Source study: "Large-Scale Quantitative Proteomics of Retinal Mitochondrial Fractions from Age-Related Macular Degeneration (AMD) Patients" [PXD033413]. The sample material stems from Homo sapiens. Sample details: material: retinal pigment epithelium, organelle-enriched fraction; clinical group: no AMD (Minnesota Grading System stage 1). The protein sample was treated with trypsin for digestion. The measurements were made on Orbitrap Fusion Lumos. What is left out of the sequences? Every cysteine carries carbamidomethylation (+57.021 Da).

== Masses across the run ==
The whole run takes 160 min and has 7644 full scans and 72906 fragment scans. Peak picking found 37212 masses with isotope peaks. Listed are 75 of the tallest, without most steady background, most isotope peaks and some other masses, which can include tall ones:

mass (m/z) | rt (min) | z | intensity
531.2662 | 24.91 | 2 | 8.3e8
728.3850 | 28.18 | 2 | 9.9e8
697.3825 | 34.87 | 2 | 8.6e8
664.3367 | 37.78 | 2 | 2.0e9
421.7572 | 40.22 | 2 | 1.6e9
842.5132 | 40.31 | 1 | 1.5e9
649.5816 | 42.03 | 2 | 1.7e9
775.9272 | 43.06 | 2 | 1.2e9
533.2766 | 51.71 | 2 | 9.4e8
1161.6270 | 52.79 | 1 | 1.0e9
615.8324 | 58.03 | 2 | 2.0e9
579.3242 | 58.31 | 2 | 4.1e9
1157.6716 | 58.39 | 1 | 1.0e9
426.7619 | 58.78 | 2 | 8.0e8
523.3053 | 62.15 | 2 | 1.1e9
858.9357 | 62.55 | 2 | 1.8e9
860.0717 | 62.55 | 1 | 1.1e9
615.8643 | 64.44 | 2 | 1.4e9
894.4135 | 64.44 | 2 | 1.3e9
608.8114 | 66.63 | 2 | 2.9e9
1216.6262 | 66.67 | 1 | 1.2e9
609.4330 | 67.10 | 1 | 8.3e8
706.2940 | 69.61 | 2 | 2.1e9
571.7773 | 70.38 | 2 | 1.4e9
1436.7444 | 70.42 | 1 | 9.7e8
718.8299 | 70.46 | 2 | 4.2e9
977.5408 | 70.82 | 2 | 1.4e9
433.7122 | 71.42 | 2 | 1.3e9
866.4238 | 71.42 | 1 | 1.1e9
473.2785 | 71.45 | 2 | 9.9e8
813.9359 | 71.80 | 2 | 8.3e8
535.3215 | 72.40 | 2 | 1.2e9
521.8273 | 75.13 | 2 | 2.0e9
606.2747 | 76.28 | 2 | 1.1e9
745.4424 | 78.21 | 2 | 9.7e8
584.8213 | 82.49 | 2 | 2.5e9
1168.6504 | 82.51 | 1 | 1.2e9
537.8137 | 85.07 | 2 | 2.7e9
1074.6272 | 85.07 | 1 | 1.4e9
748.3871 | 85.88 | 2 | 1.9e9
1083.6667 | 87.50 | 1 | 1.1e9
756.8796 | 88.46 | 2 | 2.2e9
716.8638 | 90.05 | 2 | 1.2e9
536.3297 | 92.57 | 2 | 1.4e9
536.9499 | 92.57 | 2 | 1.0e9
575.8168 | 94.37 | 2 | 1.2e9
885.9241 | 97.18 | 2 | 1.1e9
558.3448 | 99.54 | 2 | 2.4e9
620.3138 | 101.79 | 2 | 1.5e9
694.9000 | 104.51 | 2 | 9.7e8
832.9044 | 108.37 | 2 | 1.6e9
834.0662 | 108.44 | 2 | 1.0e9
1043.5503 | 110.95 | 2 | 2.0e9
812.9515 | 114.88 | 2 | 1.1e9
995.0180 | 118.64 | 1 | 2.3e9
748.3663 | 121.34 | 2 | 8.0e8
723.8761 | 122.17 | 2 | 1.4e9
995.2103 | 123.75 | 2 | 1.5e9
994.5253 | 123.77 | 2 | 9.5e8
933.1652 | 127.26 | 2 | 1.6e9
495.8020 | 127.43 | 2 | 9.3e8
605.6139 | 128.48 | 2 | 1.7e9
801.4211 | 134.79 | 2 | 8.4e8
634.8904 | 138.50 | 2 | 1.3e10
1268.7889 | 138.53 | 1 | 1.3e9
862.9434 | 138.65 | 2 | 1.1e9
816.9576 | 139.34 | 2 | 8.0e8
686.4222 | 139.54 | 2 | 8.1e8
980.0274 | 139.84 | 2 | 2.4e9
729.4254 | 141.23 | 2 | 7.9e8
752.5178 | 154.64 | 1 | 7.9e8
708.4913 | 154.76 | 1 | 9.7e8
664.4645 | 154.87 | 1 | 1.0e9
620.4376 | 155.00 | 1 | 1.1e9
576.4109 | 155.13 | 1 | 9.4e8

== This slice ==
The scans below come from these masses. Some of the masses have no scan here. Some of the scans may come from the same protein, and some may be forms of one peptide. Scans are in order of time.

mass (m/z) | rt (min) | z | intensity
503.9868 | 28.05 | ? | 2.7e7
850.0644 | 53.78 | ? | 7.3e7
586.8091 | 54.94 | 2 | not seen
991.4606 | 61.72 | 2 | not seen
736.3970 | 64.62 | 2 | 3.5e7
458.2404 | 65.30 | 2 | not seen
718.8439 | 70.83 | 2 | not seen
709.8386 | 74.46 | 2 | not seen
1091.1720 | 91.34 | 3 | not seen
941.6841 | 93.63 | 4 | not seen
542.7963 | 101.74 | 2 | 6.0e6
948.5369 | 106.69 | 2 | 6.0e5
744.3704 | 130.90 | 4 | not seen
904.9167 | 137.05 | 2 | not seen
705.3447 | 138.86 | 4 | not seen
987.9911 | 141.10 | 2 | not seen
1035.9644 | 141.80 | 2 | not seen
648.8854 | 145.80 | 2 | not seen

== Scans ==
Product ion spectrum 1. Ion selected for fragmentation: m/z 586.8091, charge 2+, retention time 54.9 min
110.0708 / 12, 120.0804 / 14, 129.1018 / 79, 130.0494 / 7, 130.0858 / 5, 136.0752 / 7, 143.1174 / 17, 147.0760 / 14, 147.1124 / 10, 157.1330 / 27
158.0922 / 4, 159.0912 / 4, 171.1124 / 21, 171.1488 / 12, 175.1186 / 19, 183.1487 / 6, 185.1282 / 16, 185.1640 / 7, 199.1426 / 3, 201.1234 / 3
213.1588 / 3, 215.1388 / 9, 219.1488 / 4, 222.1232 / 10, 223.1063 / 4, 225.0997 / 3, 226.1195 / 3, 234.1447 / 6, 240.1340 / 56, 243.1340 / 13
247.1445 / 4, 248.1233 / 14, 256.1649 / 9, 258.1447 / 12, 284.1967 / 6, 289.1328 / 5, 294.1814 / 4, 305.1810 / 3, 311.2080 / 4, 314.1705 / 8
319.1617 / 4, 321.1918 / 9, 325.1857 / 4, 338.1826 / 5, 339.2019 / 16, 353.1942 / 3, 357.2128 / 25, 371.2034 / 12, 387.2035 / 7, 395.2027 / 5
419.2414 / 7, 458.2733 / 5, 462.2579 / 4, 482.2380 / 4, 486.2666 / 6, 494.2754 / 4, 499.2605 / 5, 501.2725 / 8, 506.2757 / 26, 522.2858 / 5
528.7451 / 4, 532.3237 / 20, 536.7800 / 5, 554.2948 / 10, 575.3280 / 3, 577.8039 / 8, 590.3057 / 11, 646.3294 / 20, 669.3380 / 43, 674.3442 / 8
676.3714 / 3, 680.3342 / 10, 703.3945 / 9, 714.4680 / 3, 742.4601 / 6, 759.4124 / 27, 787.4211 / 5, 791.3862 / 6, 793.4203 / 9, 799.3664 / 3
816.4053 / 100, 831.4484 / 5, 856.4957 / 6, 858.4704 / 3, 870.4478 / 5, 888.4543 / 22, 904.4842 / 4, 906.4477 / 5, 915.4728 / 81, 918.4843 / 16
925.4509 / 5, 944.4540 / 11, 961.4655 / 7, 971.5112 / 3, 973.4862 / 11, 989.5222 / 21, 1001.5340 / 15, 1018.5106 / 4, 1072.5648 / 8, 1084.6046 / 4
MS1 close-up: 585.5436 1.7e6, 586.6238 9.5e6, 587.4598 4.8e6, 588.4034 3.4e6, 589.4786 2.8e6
Assigned peaks: immonium F = 120.0804; immonium Y = 136.0752; y1-NH3 = 158.0922; y1 = 175.1186; b2-H2O = 240.1340; b2 = 258.1447; y2-NH3 = 289.1328; b3-H2O = 339.2019; b3 = 357.2128; y3 = 419.2414; b4-H2O = 486.2666; y4 = 506.2757; y8++ = 522.2858; precursor-H2O++ = 577.8039; y5 = 669.3380; y6 = 816.4053; y7 = 915.4728
Candidate sequences:
1. EKVFYSLMR - confident
Further peaks fit a co-eluting peptide: ALASQLQDSLK [z=2] - y1 = 147.1124; b2 = 185.1282; b3 = 256.1649; y4 = 462.2579; y6 = 703.3945; y8 = 918.4843; y9 = 989.5222

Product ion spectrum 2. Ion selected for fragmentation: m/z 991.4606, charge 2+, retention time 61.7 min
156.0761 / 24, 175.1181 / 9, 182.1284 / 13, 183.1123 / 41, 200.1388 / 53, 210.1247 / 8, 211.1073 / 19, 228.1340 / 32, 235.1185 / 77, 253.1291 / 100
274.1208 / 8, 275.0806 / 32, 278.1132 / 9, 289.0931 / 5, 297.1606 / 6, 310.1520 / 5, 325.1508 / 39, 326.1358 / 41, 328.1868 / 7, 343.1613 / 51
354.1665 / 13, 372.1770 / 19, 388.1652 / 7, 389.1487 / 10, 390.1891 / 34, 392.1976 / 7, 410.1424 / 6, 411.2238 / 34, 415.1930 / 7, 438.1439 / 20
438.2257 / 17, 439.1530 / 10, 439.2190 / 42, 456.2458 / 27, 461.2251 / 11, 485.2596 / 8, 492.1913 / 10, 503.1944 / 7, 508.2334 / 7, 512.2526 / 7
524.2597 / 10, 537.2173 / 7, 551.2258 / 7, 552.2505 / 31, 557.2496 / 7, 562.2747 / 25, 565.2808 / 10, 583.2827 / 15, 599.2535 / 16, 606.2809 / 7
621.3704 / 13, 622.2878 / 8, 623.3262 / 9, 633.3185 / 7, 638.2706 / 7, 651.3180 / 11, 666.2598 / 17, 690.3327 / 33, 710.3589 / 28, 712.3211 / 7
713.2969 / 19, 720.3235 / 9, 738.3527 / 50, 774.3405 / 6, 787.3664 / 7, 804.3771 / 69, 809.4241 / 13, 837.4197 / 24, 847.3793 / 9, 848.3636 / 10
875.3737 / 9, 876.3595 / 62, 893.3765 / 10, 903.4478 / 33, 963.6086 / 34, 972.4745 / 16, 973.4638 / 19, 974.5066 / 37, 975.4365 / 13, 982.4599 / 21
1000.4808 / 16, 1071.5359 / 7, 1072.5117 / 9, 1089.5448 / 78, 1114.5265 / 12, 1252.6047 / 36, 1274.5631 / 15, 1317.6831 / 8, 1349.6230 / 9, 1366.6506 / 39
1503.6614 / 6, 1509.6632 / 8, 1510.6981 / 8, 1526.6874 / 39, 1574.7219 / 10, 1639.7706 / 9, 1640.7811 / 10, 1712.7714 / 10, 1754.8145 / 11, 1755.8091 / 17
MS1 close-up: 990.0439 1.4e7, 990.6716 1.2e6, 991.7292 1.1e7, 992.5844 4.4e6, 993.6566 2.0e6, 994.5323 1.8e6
Assigned peaks: y1 = 156.0761; a2 = 200.1388; b2-H2O = 210.1247; b2-NH3 = 211.1073; b2 = 228.1340; y2-H2O = 235.1185; y2 = 253.1291; int(LC) = 274.1208; int(CN) = 275.0806; int(NY) = 278.1132; int(TAH) = 310.1520; b3-H2O = 325.1508; b3-NH3 = 326.1358; int(VDL) = 328.1868; b3 = 343.1613; y3-H2O = 372.1770; int(LCN) = 388.1652; int(DLC) = 389.1487; y3 = 390.1891; int(CNY) = 438.1439; b4-NH3 = 439.2190; b4 = 456.2458; y4 = 461.2251; int(DLCN) = 503.1944; int(CNYV) = 537.2173; int(LCNY) = 551.2258; y5 = 562.2747; b5-NH3 = 599.2535; y6 = 633.3185; y7 = 690.3327; b6-NH3 = 713.2969; y8 = 804.3771; b7-H2O = 875.3737; b7-NH3 = 876.3595; b7 = 893.3765; y9 = 903.4478; y10-H2O = 972.4745; y10-NH3 = 973.4638; b8-NH3 = 975.4365; precursor-H2O++ = 982.4599; y11-H2O = 1071.5359; y11-NH3 = 1072.5117; y11 = 1089.5448; y12 = 1252.6047; b12 = 1349.6230; y13 = 1366.6506; y14-NH3 = 1509.6632; y14 = 1526.6874; b15-H2O = 1574.7219; y15 = 1639.7706; y15 iso1 = 1640.7811; b16-NH3 = 1712.7714; y16 = 1754.8145; y16 iso1 = 1755.8091
Candidate sequences:
1. QVDLCNYVSVNGATAHPH - confident

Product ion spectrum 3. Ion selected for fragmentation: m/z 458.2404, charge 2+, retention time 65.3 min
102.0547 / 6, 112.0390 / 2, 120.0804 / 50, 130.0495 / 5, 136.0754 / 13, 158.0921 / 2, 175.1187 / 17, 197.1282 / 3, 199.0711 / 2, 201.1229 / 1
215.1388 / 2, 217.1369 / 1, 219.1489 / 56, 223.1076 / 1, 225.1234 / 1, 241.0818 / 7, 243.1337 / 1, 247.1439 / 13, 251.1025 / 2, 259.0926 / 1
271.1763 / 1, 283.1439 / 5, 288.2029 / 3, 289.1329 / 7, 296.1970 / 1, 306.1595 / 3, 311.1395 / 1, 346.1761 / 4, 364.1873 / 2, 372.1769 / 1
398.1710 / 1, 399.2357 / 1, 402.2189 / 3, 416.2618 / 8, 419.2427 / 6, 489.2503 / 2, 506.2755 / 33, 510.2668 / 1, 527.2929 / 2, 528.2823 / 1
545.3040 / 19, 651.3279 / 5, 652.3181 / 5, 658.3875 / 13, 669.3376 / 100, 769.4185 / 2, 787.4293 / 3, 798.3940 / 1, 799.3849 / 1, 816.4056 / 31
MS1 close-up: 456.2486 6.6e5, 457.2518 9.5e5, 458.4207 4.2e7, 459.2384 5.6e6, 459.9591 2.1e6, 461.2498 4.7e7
Relative to scan 1, the neutral mass is about 257.14 Da lighter. The peaks in common include scan 1's y1, y3, y4, y5 and y6.
Assigned peaks: immonium F = 120.0804; immonium Y = 136.0754; y1-NH3 = 158.0921; y1 = 175.1187; int(SL) = 201.1229; a2 = 219.1489; int(YS-CO) = 223.1076; b2 = 247.1439; int(YS) = 251.1025; int(FY-CO) = 283.1439; y2-NH3 = 289.1329; y2 = 306.1595; int(FY) = 311.1395; int(YSL-H2O) = 346.1761; int(YSL) = 364.1873; int(FYS) = 398.1710; y3-NH3 = 402.2189; y3 = 419.2427; y4-NH3 = 489.2503; y4 = 506.2755; y5-H2O = 651.3279; y5 = 669.3376; y6-H2O = 798.3940; y6-NH3 = 799.3849; y6 = 816.4056
Candidate sequences:
1. VFYSLMR - confident

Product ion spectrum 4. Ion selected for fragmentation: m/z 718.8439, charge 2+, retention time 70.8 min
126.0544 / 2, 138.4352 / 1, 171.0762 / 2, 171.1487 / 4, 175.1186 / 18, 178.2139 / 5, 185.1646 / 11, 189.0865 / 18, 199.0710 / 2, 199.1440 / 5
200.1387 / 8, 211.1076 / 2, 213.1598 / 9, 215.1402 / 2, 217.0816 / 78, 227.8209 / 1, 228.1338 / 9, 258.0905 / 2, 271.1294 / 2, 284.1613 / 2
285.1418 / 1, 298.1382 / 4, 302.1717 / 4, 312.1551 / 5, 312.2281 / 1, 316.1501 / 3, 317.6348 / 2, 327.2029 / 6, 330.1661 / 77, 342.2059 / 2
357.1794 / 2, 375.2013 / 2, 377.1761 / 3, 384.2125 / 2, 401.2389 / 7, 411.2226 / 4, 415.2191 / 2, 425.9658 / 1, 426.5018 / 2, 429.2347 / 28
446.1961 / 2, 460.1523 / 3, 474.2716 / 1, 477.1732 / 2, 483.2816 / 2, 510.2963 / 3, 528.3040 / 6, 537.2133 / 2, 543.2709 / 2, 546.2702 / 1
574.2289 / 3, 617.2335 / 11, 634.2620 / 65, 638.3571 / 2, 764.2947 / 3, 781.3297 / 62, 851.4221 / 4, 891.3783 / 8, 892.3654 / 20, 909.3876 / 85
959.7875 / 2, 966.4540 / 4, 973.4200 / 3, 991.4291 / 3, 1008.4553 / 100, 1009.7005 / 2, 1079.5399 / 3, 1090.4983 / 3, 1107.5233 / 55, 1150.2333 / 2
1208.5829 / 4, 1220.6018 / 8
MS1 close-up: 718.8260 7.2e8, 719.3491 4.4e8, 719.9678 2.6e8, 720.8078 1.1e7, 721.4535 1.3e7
Assigned peaks: int(VV-CO) = 171.1487; y1 = 175.1186; int(IV-CO) = 185.1646; a2 = 189.0865; b2-H2O = 199.0710; int(VV) = 199.1440; int(VQ-CO) = 200.1387; int(IV) = 213.1598; b2 = 217.0816; int(VQ) = 228.1338; int(PC) = 258.0905; a3 = 302.1717; b3-H2O = 312.1551; int(IVV) = 312.2281; int(VVQ) = 327.2029; b3 = 330.1661; int(VQF) = 375.2013; y3 = 377.1761; a4 = 401.2389; b4-H2O = 411.2226; b4 = 429.2347; y7-H2O++ = 446.1961; int(PCSD) = 460.1523; int(VVQF) = 474.2716; b5-H2O = 510.2963; b5 = 528.3040; y4 = 537.2133; y5-NH3 = 617.2335; y5 = 634.2620; y6 = 781.3297; y7-H2O = 891.3783; y7-NH3 = 892.3654; y7 = 909.3876; y8-NH3 = 991.4291; y8 = 1008.4553; y9-NH3 = 1090.4983; y9 = 1107.5233; y10 = 1220.6018
Candidate sequences:
1. SEIVVQFPCSDR - confident

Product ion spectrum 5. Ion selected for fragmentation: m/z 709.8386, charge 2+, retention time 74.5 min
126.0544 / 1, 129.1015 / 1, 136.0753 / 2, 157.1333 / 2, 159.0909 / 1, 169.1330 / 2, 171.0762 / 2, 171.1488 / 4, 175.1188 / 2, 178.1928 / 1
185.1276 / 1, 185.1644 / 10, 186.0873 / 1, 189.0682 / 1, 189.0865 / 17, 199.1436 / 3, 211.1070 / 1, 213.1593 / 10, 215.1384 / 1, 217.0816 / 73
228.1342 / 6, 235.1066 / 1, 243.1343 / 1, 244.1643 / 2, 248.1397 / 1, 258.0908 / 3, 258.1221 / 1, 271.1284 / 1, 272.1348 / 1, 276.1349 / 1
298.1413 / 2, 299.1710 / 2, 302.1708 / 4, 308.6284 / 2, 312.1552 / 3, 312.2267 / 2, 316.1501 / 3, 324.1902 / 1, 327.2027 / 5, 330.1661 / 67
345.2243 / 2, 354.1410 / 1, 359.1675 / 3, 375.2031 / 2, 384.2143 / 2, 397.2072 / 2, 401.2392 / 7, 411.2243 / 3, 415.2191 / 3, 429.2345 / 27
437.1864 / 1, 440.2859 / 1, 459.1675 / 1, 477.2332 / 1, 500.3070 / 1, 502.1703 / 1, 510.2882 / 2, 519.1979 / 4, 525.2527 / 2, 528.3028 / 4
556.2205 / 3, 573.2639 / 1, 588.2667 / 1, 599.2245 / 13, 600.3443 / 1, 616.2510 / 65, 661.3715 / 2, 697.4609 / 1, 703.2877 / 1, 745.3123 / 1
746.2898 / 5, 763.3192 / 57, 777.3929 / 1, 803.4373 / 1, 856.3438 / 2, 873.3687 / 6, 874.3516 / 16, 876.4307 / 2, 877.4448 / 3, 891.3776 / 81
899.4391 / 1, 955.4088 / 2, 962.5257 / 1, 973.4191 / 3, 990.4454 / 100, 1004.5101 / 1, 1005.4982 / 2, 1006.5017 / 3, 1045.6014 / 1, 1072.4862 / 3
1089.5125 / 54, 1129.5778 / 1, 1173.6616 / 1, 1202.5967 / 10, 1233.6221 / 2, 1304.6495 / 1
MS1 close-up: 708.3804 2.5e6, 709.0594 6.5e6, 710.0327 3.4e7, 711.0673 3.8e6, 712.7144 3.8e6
Relative to scan 4, the neutral mass is about 18.01 Da lighter. Shared peaks include that scan's b2, b3, b4, b5 and y1. Shifted by that mass: scan 4's y3 to 359.1675, y4 to 519.1979, y5 to 616.2510, y6 to 763.3192, y7 to 891.3776.
Assigned peaks: int(VV-CO) = 171.1488; y1 = 175.1188; int(IV-CO) = 185.1644; a2 = 189.0865; int(VV) = 199.1436; int(IV) = 213.1593; int(EI-CO) = 215.1384; b2 = 217.0816; int(VQ) = 228.1342; int(EI) = 243.1343; int(QF-CO) = 248.1397; int(PC) = 258.0908; y2 = 272.1348; int(QF) = 276.1349; a3 = 302.1708; b3-H2O = 312.1552; int(IVV) = 312.2267; int(VVQ) = 327.2027; b3 = 330.1661; y3 = 359.1675; int(VQF) = 375.2031; a4 = 401.2392; b4-H2O = 411.2243; b4 = 429.2345; y7-H2O++ = 437.1864; int(IVVQ) = 440.2859; a5 = 500.3070; y4-NH3 = 502.1703; b5-H2O = 510.2882; y4 = 519.1979; b5 = 528.3028; y5-NH3 = 599.2245; y5 = 616.2510; y6-H2O = 745.3123; y6-NH3 = 746.2898; y6 = 763.3192; b7 = 803.4373; y7-H2O = 873.3687; y7-NH3 = 874.3516; y7 = 891.3776; y8-NH3 = 973.4191; y8 = 990.4454; y9-NH3 = 1072.4862; y9 = 1089.5125; y10 = 1202.5967
Candidate sequences:
1. SEIVVQFPCSD(-h2o)R - probable

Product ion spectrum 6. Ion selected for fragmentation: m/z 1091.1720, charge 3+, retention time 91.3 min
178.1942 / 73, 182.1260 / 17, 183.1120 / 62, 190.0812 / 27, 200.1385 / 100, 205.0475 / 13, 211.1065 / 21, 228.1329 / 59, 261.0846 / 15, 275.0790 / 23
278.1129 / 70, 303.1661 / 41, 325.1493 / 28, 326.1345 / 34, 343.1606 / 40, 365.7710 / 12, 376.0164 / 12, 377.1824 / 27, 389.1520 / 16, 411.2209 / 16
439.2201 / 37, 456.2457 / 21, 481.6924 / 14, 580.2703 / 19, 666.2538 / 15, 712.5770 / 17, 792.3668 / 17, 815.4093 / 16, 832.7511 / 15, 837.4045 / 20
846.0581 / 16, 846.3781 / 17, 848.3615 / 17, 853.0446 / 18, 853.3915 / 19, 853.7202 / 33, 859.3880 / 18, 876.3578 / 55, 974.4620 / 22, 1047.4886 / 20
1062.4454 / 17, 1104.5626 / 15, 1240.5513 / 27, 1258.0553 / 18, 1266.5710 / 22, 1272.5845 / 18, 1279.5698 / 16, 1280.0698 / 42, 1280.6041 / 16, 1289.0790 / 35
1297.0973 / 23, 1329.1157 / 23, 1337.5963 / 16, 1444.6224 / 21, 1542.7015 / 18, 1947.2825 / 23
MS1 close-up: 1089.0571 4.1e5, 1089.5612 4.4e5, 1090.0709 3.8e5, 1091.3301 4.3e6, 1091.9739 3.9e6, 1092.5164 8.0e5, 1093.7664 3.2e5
Against scan 2, this peptide measures about 1289.59 Da heavier. Recurring here: that scan's b2, b3 and b4. Moved by the same mass: scan 2's y2 to 1542.7015 (y14 here).
Assigned peaks: y2 = 190.0812; a2 = 200.1385; b2-NH3 = 211.1065; b2 = 228.1329; int(CN) = 275.0790; int(NY) = 278.1129; y3 = 303.1661; b3-H2O = 325.1493; b3-NH3 = 326.1345; b3 = 343.1606; int(NYV) = 377.1824; b4-NH3 = 439.2201; b4 = 456.2457; y5 = 580.2703; y8 = 837.4045; b7-NH3 = 876.3578; y20++ = 1047.4886; b9-NH3 = 1062.4454; b24++ = 1297.0973; b25-H2O++ = 1337.5963; y14 = 1542.7015
Candidate sequences:
1. QVDLCNYVSVNGATAHPHIENDGTVYNIGN - probable

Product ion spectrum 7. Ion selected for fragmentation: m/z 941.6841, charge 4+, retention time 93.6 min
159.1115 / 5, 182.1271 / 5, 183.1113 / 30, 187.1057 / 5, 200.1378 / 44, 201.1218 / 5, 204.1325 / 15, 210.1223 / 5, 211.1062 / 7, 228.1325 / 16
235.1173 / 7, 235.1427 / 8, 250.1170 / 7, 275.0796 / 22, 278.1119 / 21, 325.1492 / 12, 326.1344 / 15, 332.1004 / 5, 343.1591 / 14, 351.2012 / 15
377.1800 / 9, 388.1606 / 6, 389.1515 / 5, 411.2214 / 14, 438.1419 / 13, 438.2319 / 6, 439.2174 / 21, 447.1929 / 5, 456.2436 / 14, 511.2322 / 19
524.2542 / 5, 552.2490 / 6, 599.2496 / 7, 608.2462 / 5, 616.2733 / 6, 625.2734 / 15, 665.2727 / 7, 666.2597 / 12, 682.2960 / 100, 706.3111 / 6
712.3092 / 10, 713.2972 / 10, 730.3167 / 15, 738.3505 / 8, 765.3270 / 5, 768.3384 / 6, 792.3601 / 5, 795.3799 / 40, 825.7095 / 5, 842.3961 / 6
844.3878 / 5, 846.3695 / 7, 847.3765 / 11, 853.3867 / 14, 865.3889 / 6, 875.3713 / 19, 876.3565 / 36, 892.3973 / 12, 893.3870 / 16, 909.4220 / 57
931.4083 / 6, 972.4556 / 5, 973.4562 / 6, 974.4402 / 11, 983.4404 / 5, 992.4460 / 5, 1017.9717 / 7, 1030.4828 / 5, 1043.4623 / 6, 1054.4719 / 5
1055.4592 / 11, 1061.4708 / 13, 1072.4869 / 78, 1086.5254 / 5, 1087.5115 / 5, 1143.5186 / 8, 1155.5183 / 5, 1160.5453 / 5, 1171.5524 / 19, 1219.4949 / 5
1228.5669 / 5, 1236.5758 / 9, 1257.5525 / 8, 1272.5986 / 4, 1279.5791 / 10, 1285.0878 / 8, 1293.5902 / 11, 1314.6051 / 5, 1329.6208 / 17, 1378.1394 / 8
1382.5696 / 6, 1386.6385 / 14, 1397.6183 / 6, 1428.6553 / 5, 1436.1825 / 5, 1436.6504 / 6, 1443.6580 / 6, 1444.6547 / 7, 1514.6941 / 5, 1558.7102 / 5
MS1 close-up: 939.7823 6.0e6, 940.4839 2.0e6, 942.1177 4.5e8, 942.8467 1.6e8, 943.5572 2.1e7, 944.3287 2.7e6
Against scan 6, this peptide measures about 492.21 Da heavier. Recurring here: scan 6's b2, b3 and b4. Shifted by that mass, divided by the ion's charge: scan 6's y2 to 682.2960 (y6 here), y3 to 795.3799 (y7 here), y5 to 1072.4869 (y9 here), y8 to 1329.6208 (y12 here), y20++ to 1293.5902 (y24++ here).
Assigned peaks: int(TV-H2O) = 183.1113; y2-NH3 = 187.1057; a2 = 200.1378; int(TV) = 201.1218; y2 = 204.1325; b2-H2O = 210.1223; b2-NH3 = 211.1062; b2 = 228.1325; int(HP) = 235.1173; int(NY-CO) = 250.1170; int(CN) = 275.0796; int(NY) = 278.1119; b3-H2O = 325.1492; b3-NH3 = 326.1344; int(GNC) = 332.1004; b3 = 343.1591; y3 = 351.2012; int(NYV) = 377.1800; int(LCN) = 388.1606; int(CNY) = 438.1419; b4-H2O = 438.2319; b4-NH3 = 439.2174; b4 = 456.2436; y4 = 511.2322; b5-NH3 = 599.2496; y5-NH3 = 608.2462; b5 = 616.2733; y5 = 625.2734; y6-NH3 = 665.2727; y6 = 682.2960; int(PHIEND) = 706.3111; b6-H2O = 712.3092; b6-NH3 = 713.2972; b6 = 730.3167; y7 = 795.3799; a7 = 865.3889; b7-H2O = 875.3713; b7-NH3 = 876.3565; y8-NH3 = 892.3973; b7 = 893.3870; y8 = 909.4220; b18-H2O++ = 973.4562; b8-H2O = 974.4402; b8 = 992.4460; y18++ = 1017.9717; b19-NH3++ = 1030.4828; y9-NH3 = 1055.4592; b9-H2O = 1061.4708; y9 = 1072.4869; b21++ = 1160.5453; y10 = 1171.5524; y23++ = 1236.5758; y11 = 1272.5986; y24-NH3++ = 1285.0878; y24++ = 1293.5902; y12 = 1329.6208; y26-NH3++ = 1378.1394; y26++ = 1386.6385; y27++ = 1436.1825; y13 = 1444.6547
Candidate sequences:
1. QVDLCNYVSVNGATAHPHIENDGTVYNIGNCFGK - confident

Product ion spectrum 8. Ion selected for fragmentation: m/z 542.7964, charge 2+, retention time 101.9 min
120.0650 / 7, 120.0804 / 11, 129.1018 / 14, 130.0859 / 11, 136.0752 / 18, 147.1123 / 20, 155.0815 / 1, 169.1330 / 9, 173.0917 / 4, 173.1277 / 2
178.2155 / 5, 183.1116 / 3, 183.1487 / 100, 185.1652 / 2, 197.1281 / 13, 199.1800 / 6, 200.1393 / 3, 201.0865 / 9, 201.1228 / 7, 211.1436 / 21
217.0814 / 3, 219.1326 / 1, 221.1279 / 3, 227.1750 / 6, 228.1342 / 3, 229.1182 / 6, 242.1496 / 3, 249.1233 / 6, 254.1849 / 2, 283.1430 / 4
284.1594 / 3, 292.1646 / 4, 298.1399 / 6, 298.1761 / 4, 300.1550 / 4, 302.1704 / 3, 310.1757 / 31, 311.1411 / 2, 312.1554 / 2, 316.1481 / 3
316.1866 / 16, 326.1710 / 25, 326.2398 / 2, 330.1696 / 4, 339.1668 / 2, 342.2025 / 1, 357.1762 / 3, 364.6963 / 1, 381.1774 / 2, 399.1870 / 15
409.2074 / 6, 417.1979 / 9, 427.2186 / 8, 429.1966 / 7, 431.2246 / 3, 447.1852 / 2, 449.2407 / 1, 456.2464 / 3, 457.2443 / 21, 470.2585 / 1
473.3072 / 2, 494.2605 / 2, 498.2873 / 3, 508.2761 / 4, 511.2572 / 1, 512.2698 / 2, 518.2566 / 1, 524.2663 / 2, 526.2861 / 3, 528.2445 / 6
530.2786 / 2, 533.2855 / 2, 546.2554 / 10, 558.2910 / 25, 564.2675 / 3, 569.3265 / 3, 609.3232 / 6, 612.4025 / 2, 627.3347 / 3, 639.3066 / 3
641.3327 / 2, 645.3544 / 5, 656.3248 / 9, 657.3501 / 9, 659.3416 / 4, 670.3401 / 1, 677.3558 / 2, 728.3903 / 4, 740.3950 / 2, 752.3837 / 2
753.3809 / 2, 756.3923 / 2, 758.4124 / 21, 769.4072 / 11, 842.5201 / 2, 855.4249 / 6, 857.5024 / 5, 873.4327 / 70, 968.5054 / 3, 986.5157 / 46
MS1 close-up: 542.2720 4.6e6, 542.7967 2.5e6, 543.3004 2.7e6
Assigned peaks: y1 = 120.0650; a2 = 173.0917; b2 = 201.0865; y2-H2O = 201.1228; y2 = 219.1326; y3-H2O = 298.1761; b3 = 300.1550; y3 = 316.1866; b4 = 429.1966; b5-H2O = 524.2663; y5-NH3 = 526.2861; b6 = 656.3248; b7-NH3 = 752.3837; b7 = 769.4072
Candidate sequences:
1. AEVEINIPVT - probable

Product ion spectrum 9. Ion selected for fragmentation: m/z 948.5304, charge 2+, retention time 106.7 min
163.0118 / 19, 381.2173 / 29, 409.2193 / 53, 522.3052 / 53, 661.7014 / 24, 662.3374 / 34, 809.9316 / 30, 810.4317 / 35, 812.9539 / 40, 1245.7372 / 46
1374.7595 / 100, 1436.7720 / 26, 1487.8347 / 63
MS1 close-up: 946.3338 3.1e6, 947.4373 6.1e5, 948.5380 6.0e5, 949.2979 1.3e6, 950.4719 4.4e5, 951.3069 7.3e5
Assigned peaks: b4 = 409.2193; b5 = 522.3052; b12++ = 662.3374; b15-H2O++ = 809.9316; b15-H2O++ iso1 = 810.4317; y14++ = 812.9539; y11 = 1245.7372; y12 = 1374.7595; b13 = 1436.7720; y13 = 1487.8347
Candidate sequences:
1. SLAHLETLSHSFILSLK - probable

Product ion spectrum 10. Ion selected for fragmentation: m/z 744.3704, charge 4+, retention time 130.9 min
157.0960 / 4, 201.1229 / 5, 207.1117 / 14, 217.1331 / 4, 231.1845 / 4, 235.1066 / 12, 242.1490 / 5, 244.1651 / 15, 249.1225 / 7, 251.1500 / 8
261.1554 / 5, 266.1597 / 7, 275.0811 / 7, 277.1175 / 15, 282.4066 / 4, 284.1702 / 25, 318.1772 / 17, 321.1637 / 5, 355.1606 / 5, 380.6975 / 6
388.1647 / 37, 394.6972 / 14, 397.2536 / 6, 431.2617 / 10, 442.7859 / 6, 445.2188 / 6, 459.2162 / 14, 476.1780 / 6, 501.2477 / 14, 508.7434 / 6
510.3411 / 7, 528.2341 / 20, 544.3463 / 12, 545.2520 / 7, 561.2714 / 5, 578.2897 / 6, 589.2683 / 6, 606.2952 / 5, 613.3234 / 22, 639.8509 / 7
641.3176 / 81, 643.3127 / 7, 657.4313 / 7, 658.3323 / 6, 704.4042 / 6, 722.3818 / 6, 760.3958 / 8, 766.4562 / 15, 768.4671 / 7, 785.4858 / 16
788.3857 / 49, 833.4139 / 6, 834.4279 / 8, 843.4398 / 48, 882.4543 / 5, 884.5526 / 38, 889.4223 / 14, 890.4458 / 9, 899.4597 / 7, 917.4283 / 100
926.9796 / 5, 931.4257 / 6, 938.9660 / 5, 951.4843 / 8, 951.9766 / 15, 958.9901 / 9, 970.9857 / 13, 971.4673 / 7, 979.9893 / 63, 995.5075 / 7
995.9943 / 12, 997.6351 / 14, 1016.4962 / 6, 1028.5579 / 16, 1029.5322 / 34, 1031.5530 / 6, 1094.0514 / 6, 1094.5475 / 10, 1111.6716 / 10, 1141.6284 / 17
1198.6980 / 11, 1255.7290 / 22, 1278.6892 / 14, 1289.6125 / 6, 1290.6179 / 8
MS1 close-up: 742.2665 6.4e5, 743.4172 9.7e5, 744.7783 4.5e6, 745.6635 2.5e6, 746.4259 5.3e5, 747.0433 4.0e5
Assigned peaks: int(VG) = 157.0960; int(FE-CO) = 249.1225; int(HL) = 251.1500; y2-H2O = 266.1597; int(FE) = 277.1175; y2 = 284.1702; b6++ = 321.1637; b7++ = 394.6972; y3 = 397.2536; b8++ = 459.2162; b9++ = 508.7434; y4 = 510.3411; b5 = 528.2341; int(PFYH) = 545.2520; a6 = 613.3234; y11++ = 639.8509; b6 = 641.3176; int(PFYHL) = 658.3323; a7 = 760.3958; y7 = 766.4562; b7 = 788.3857; y14-H2O++ = 834.4279; y14++ = 843.4398; y15-NH3++ = 899.4597; b8 = 917.4283; y16++ = 951.4843; y17-H2O++ = 970.9857; y17-NH3++ = 971.4673; y17++ = 979.9893; b9 = 1016.4962; y9 = 1028.5579; y18++ = 1029.5322; y19++ = 1094.0514; y19++ iso1 = 1094.5475; y10 = 1141.6284; y11 = 1278.6892; b12 = 1289.6125; b12 iso1 = 1290.6179
Candidate sequences:
1. RCGPGLFEVGSEPFYHLFDGQALLHK - confident

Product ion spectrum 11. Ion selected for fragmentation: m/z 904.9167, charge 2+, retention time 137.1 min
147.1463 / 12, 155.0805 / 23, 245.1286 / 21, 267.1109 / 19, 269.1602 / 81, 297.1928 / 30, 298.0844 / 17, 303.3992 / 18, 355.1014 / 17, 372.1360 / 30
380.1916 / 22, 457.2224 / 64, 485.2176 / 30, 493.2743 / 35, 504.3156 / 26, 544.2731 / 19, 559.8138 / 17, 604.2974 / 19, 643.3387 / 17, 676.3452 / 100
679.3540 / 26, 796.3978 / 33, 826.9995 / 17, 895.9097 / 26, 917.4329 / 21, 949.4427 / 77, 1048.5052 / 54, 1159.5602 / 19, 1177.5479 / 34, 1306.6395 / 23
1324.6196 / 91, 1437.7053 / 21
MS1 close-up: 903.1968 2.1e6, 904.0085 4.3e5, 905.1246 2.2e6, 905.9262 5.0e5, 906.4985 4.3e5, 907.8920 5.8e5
Assigned peaks: int(GP) = 155.0805; int(PF) = 245.1286; y2 = 269.1602; b4 = 372.1360; a5 = 457.2224; b5 = 485.2176; int(PGLFE) = 544.2731; y5 = 676.3452; y14++ = 796.3978; precursor-H2O++ = 895.9097; y8 = 949.4427; y9 = 1048.5052; y10 = 1177.5479; y11 = 1324.6196; y12 = 1437.7053
Candidate sequences:
1. CGPGLFEVGSEPFYHL - confident

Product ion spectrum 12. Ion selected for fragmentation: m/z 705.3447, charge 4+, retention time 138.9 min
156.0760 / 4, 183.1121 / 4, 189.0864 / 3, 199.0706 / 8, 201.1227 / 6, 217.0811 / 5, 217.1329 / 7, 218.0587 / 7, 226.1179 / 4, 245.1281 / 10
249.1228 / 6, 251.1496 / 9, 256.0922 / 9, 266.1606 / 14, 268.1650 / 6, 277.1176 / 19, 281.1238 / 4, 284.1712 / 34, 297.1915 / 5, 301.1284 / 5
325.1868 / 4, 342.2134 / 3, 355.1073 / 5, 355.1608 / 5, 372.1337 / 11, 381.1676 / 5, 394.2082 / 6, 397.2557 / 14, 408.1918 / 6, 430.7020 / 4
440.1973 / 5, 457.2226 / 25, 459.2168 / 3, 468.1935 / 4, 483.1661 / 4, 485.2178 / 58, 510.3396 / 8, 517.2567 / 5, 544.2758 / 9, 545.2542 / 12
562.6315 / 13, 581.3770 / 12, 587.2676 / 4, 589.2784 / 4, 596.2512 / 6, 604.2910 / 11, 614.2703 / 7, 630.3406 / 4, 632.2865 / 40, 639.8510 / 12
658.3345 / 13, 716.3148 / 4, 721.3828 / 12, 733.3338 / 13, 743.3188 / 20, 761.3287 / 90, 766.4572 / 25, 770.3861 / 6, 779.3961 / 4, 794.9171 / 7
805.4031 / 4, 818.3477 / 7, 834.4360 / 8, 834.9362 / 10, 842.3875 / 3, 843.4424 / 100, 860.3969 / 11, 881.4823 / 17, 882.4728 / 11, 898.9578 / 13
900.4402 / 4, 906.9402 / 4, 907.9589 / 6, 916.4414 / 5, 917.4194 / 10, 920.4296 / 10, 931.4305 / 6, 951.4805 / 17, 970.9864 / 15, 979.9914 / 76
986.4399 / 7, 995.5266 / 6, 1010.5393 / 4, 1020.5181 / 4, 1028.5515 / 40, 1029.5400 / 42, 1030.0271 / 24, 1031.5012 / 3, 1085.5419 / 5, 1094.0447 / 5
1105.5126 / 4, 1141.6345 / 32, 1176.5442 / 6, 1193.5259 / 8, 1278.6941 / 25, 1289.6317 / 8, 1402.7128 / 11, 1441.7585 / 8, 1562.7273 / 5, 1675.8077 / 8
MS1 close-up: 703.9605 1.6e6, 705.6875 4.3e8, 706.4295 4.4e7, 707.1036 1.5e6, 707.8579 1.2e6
Against scan 10, the neutral mass is about 156.10 Da lighter. Shared peaks include that scan's y9, y10, y11, y11++, y14++, y16++, y17++ and y19++. Shifted by that mass: scan 10's b5 to 372.1337 (b4 here), b6 to 485.2178 (b5 here), b7 to 632.2865 (b6 here), b8 to 761.3287 (b7 here), b9 to 860.3969 (b8 here).
Assigned peaks: int(SE-CO) = 189.0864; int(SE-H2O) = 199.0706; int(SE) = 217.0811; int(PF-CO) = 217.1329; b2 = 218.0587; int(PF) = 245.1281; int(FE-CO) = 249.1228; int(HL) = 251.1496; y2-H2O = 266.1606; int(PGL) = 268.1650; int(FE) = 277.1176; y2 = 284.1712; int(YH) = 301.1284; int(GPGL) = 325.1868; b4 = 372.1337; y3 = 397.2557; int(PFY) = 408.1918; a5 = 457.2226; b5 = 485.2178; y4 = 510.3396; int(PGLFE) = 544.2758; int(PFYH) = 545.2542; y14+++ = 562.6315; y5 = 581.3770; a6 = 604.2910; b6-H2O = 614.2703; b6 = 632.2865; y11++ = 639.8510; int(PFYHL) = 658.3345; y12++ = 721.3828; a7 = 733.3338; b7-H2O = 743.3188; b7 = 761.3287; y7 = 766.4572; y13++ = 794.9171; int(PFYHLF) = 805.4031; y14-H2O++ = 834.4360; y14-NH3++ = 834.9362; b8-H2O = 842.3875; y14++ = 843.4424; b8 = 860.3969; y8 = 881.4823; y15-H2O++ = 898.9578; y15++ = 907.9589; b9 = 917.4194; y16++ = 951.4805; y17-H2O++ = 970.9864; y17++ = 979.9914; b10-H2O = 986.4399; y9-H2O = 1010.5393; y18-H2O++ = 1020.5181; y9 = 1028.5515; y19-NH3++ = 1085.5419; y19++ = 1094.0447; y10 = 1141.6345; y11 = 1278.6941; y12 = 1441.7585
Candidate sequences:
1. CGPGLFEVGSEPFYHLFDGQALLHK - confident

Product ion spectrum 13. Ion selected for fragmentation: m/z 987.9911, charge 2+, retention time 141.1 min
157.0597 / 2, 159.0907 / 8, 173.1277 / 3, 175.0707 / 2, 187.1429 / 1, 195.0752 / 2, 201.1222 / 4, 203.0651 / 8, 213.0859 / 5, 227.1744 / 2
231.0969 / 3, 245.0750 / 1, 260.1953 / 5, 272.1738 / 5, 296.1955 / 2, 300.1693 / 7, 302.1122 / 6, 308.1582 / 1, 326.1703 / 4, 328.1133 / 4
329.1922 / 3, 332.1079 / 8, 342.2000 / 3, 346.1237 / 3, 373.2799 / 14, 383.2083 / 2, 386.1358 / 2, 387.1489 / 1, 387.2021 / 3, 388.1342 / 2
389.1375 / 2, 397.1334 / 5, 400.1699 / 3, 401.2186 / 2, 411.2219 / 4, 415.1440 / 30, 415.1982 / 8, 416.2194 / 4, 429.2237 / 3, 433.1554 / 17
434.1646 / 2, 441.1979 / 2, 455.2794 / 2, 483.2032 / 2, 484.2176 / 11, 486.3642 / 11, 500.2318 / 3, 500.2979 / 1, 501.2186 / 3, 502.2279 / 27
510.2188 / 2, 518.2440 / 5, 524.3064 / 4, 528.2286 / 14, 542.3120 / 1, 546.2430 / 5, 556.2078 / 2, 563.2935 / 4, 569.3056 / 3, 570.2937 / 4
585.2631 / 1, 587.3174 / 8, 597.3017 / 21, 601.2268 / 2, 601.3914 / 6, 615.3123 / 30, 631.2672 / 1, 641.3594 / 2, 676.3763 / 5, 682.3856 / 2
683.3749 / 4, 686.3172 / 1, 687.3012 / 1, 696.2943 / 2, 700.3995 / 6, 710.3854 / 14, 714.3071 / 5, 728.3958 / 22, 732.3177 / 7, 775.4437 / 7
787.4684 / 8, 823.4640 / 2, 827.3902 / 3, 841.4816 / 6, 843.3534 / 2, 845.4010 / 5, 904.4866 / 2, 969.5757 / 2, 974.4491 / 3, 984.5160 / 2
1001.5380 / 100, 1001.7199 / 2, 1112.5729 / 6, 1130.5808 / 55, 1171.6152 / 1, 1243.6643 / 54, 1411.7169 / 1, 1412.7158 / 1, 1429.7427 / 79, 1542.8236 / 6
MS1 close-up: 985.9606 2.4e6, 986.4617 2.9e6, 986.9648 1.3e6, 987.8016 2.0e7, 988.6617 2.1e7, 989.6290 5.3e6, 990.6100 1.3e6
Assigned peaks: immonium W = 159.0907; a2 = 175.0707; b2 = 203.0651; int(ET-H2O) = 213.0859; int(ET) = 231.0969; int(DE) = 245.0750; y2 = 272.1738; int(IW) = 300.1693; int(PEV-H2O) = 308.1582; int(PEV) = 326.1703; int(DET-H2O) = 328.1133; y3 = 329.1922; b3 = 332.1079; int(EVL) = 342.2000; int(DET) = 346.1237; int(TIW-H2O) = 383.2083; int(TIW) = 401.2186; b4-H2O = 415.1440; y4 = 416.2194; b4 = 433.1554; a5 = 518.2440; b5-H2O = 528.2286; b5 = 546.2430; y5 = 563.2935; y6 = 676.3763; b6-H2O = 714.3071; b6 = 732.3177; y7 = 775.4437; b7-H2O = 827.3902; b7 = 845.4010; y8 = 904.4866; b8 = 974.4491; y9-NH3 = 984.5160; y9 = 1001.5380; y10-H2O = 1112.5729; y10 = 1130.5808; y11 = 1243.6643; y12 = 1429.7427; y13 = 1542.8236
Candidate sequences:
1. SDETIWLEPEVLFSGPR - confident

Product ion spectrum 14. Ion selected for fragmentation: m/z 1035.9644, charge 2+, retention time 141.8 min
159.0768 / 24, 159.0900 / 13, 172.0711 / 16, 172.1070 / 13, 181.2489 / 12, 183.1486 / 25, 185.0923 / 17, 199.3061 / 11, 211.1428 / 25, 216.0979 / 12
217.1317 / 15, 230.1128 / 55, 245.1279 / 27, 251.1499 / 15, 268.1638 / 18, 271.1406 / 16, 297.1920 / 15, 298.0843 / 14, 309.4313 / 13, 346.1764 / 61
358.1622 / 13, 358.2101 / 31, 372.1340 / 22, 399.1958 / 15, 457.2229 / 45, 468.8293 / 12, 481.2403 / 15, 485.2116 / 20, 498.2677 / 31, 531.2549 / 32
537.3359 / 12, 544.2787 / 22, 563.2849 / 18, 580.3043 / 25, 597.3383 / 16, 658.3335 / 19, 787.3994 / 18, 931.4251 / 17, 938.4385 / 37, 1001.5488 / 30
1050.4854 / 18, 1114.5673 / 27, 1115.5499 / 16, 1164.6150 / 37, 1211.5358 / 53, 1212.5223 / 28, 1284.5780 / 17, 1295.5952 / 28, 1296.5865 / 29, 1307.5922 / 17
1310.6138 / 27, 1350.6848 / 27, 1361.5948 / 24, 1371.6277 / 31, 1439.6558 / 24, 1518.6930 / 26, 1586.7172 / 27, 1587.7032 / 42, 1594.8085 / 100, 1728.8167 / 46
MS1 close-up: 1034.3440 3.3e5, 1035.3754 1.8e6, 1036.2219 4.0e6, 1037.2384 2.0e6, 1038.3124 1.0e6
Against scan 11, this peptide measures about 262.10 Da heavier. The peaks in common include that scan's b4 and b5. Shifted by that mass: that scan's y2 to 531.2549 (y4 here), y5 to 938.4385 (y7 here), y8 to 1211.5358 (y10 here), y9 to 1310.6138 (y11 here), y10 to 1439.6558 (y12 here).
Assigned peaks: b4 = 372.1340; a5 = 457.2229; b5 = 485.2116; y4 = 531.2549; y7 = 938.4385; y10 = 1211.5358; b12-H2O = 1212.5223; y11 = 1310.6138; y12 = 1439.6558; y13 = 1586.7172
Candidate sequences:
1. CGPGLFEVGSEPFYHLFD - probable

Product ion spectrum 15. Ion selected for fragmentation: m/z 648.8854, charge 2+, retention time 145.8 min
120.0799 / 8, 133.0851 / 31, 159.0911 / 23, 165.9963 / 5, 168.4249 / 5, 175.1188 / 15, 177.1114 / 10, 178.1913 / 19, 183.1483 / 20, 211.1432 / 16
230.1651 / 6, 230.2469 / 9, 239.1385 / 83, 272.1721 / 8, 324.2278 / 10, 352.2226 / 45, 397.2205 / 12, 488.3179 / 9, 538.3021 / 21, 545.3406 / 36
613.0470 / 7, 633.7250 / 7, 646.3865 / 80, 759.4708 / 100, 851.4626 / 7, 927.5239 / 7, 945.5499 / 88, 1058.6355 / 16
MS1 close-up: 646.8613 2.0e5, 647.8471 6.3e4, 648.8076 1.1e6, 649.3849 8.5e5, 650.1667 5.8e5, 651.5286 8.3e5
Assigned peaks: immonium W = 159.0911; y1 = 175.1188; a2 = 211.1432; b2 = 239.1385; a3 = 324.2278; b3 = 352.2226; int(PLW) = 397.2205; y4 = 488.3179; b4 = 538.3021; y5 = 545.3406; y6 = 646.3865; y7 = 759.4708; y8 = 945.5499; y9 = 1058.6355
Candidate sequences:
1. (fo)-IPLWLTGSLLR - probable

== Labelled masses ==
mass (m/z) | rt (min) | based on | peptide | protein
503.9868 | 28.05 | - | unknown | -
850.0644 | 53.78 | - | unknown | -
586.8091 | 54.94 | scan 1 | EKVFYSLMR | EPHX1
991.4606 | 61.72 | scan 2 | QVDLCNYVSVNGATAHPH | RPE65
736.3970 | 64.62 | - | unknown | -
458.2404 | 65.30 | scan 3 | VFYSLMR | EPHX1
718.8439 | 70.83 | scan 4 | SEIVVQFPCSDR | RPE65
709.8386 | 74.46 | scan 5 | SEIVVQFPCSD(-h2o)R | RPE65
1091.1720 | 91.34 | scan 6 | QVDLCNYVSVNGATAHPHIENDGTVYNIGN | RPE65
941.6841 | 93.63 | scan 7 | QVDLCNYVSVNGATAHPHIENDGTVYNIGNCFGK | RPE65
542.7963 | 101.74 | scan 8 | AEVEINIPVT | RPE65
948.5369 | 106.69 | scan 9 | SLAHLETLSHSFILSLK | NBAS
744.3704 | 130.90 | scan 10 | RCGPGLFEVGSEPFYHLFDGQALLHK | RPE65
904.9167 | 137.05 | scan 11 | CGPGLFEVGSEPFYHL | RPE65
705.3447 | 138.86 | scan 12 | CGPGLFEVGSEPFYHLFDGQALLHK | RPE65
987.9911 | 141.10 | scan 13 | SDETIWLEPEVLFSGPR | RPE65
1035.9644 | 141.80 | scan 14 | CGPGLFEVGSEPFYHLFD | RPE65
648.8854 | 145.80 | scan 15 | (fo)-IPLWLTGSLLR | RPE65

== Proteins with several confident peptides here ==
- Scans 1 and 3: 2 peptides of Epoxide hydrolase 1 (EPHX1, P07099). These scans cover residues 287-295 of its 455 residues.
- Scans 2, 4, 5, 6, 7, 8, 10, 11, 12, 13, 14 and 15: 11 peptides of Retinoid isomerohydrolase (RPE65, Q16518). These scans cover residues 34-69, 165-198, 223-234, 397-413 and 516-525 of its 533 residues.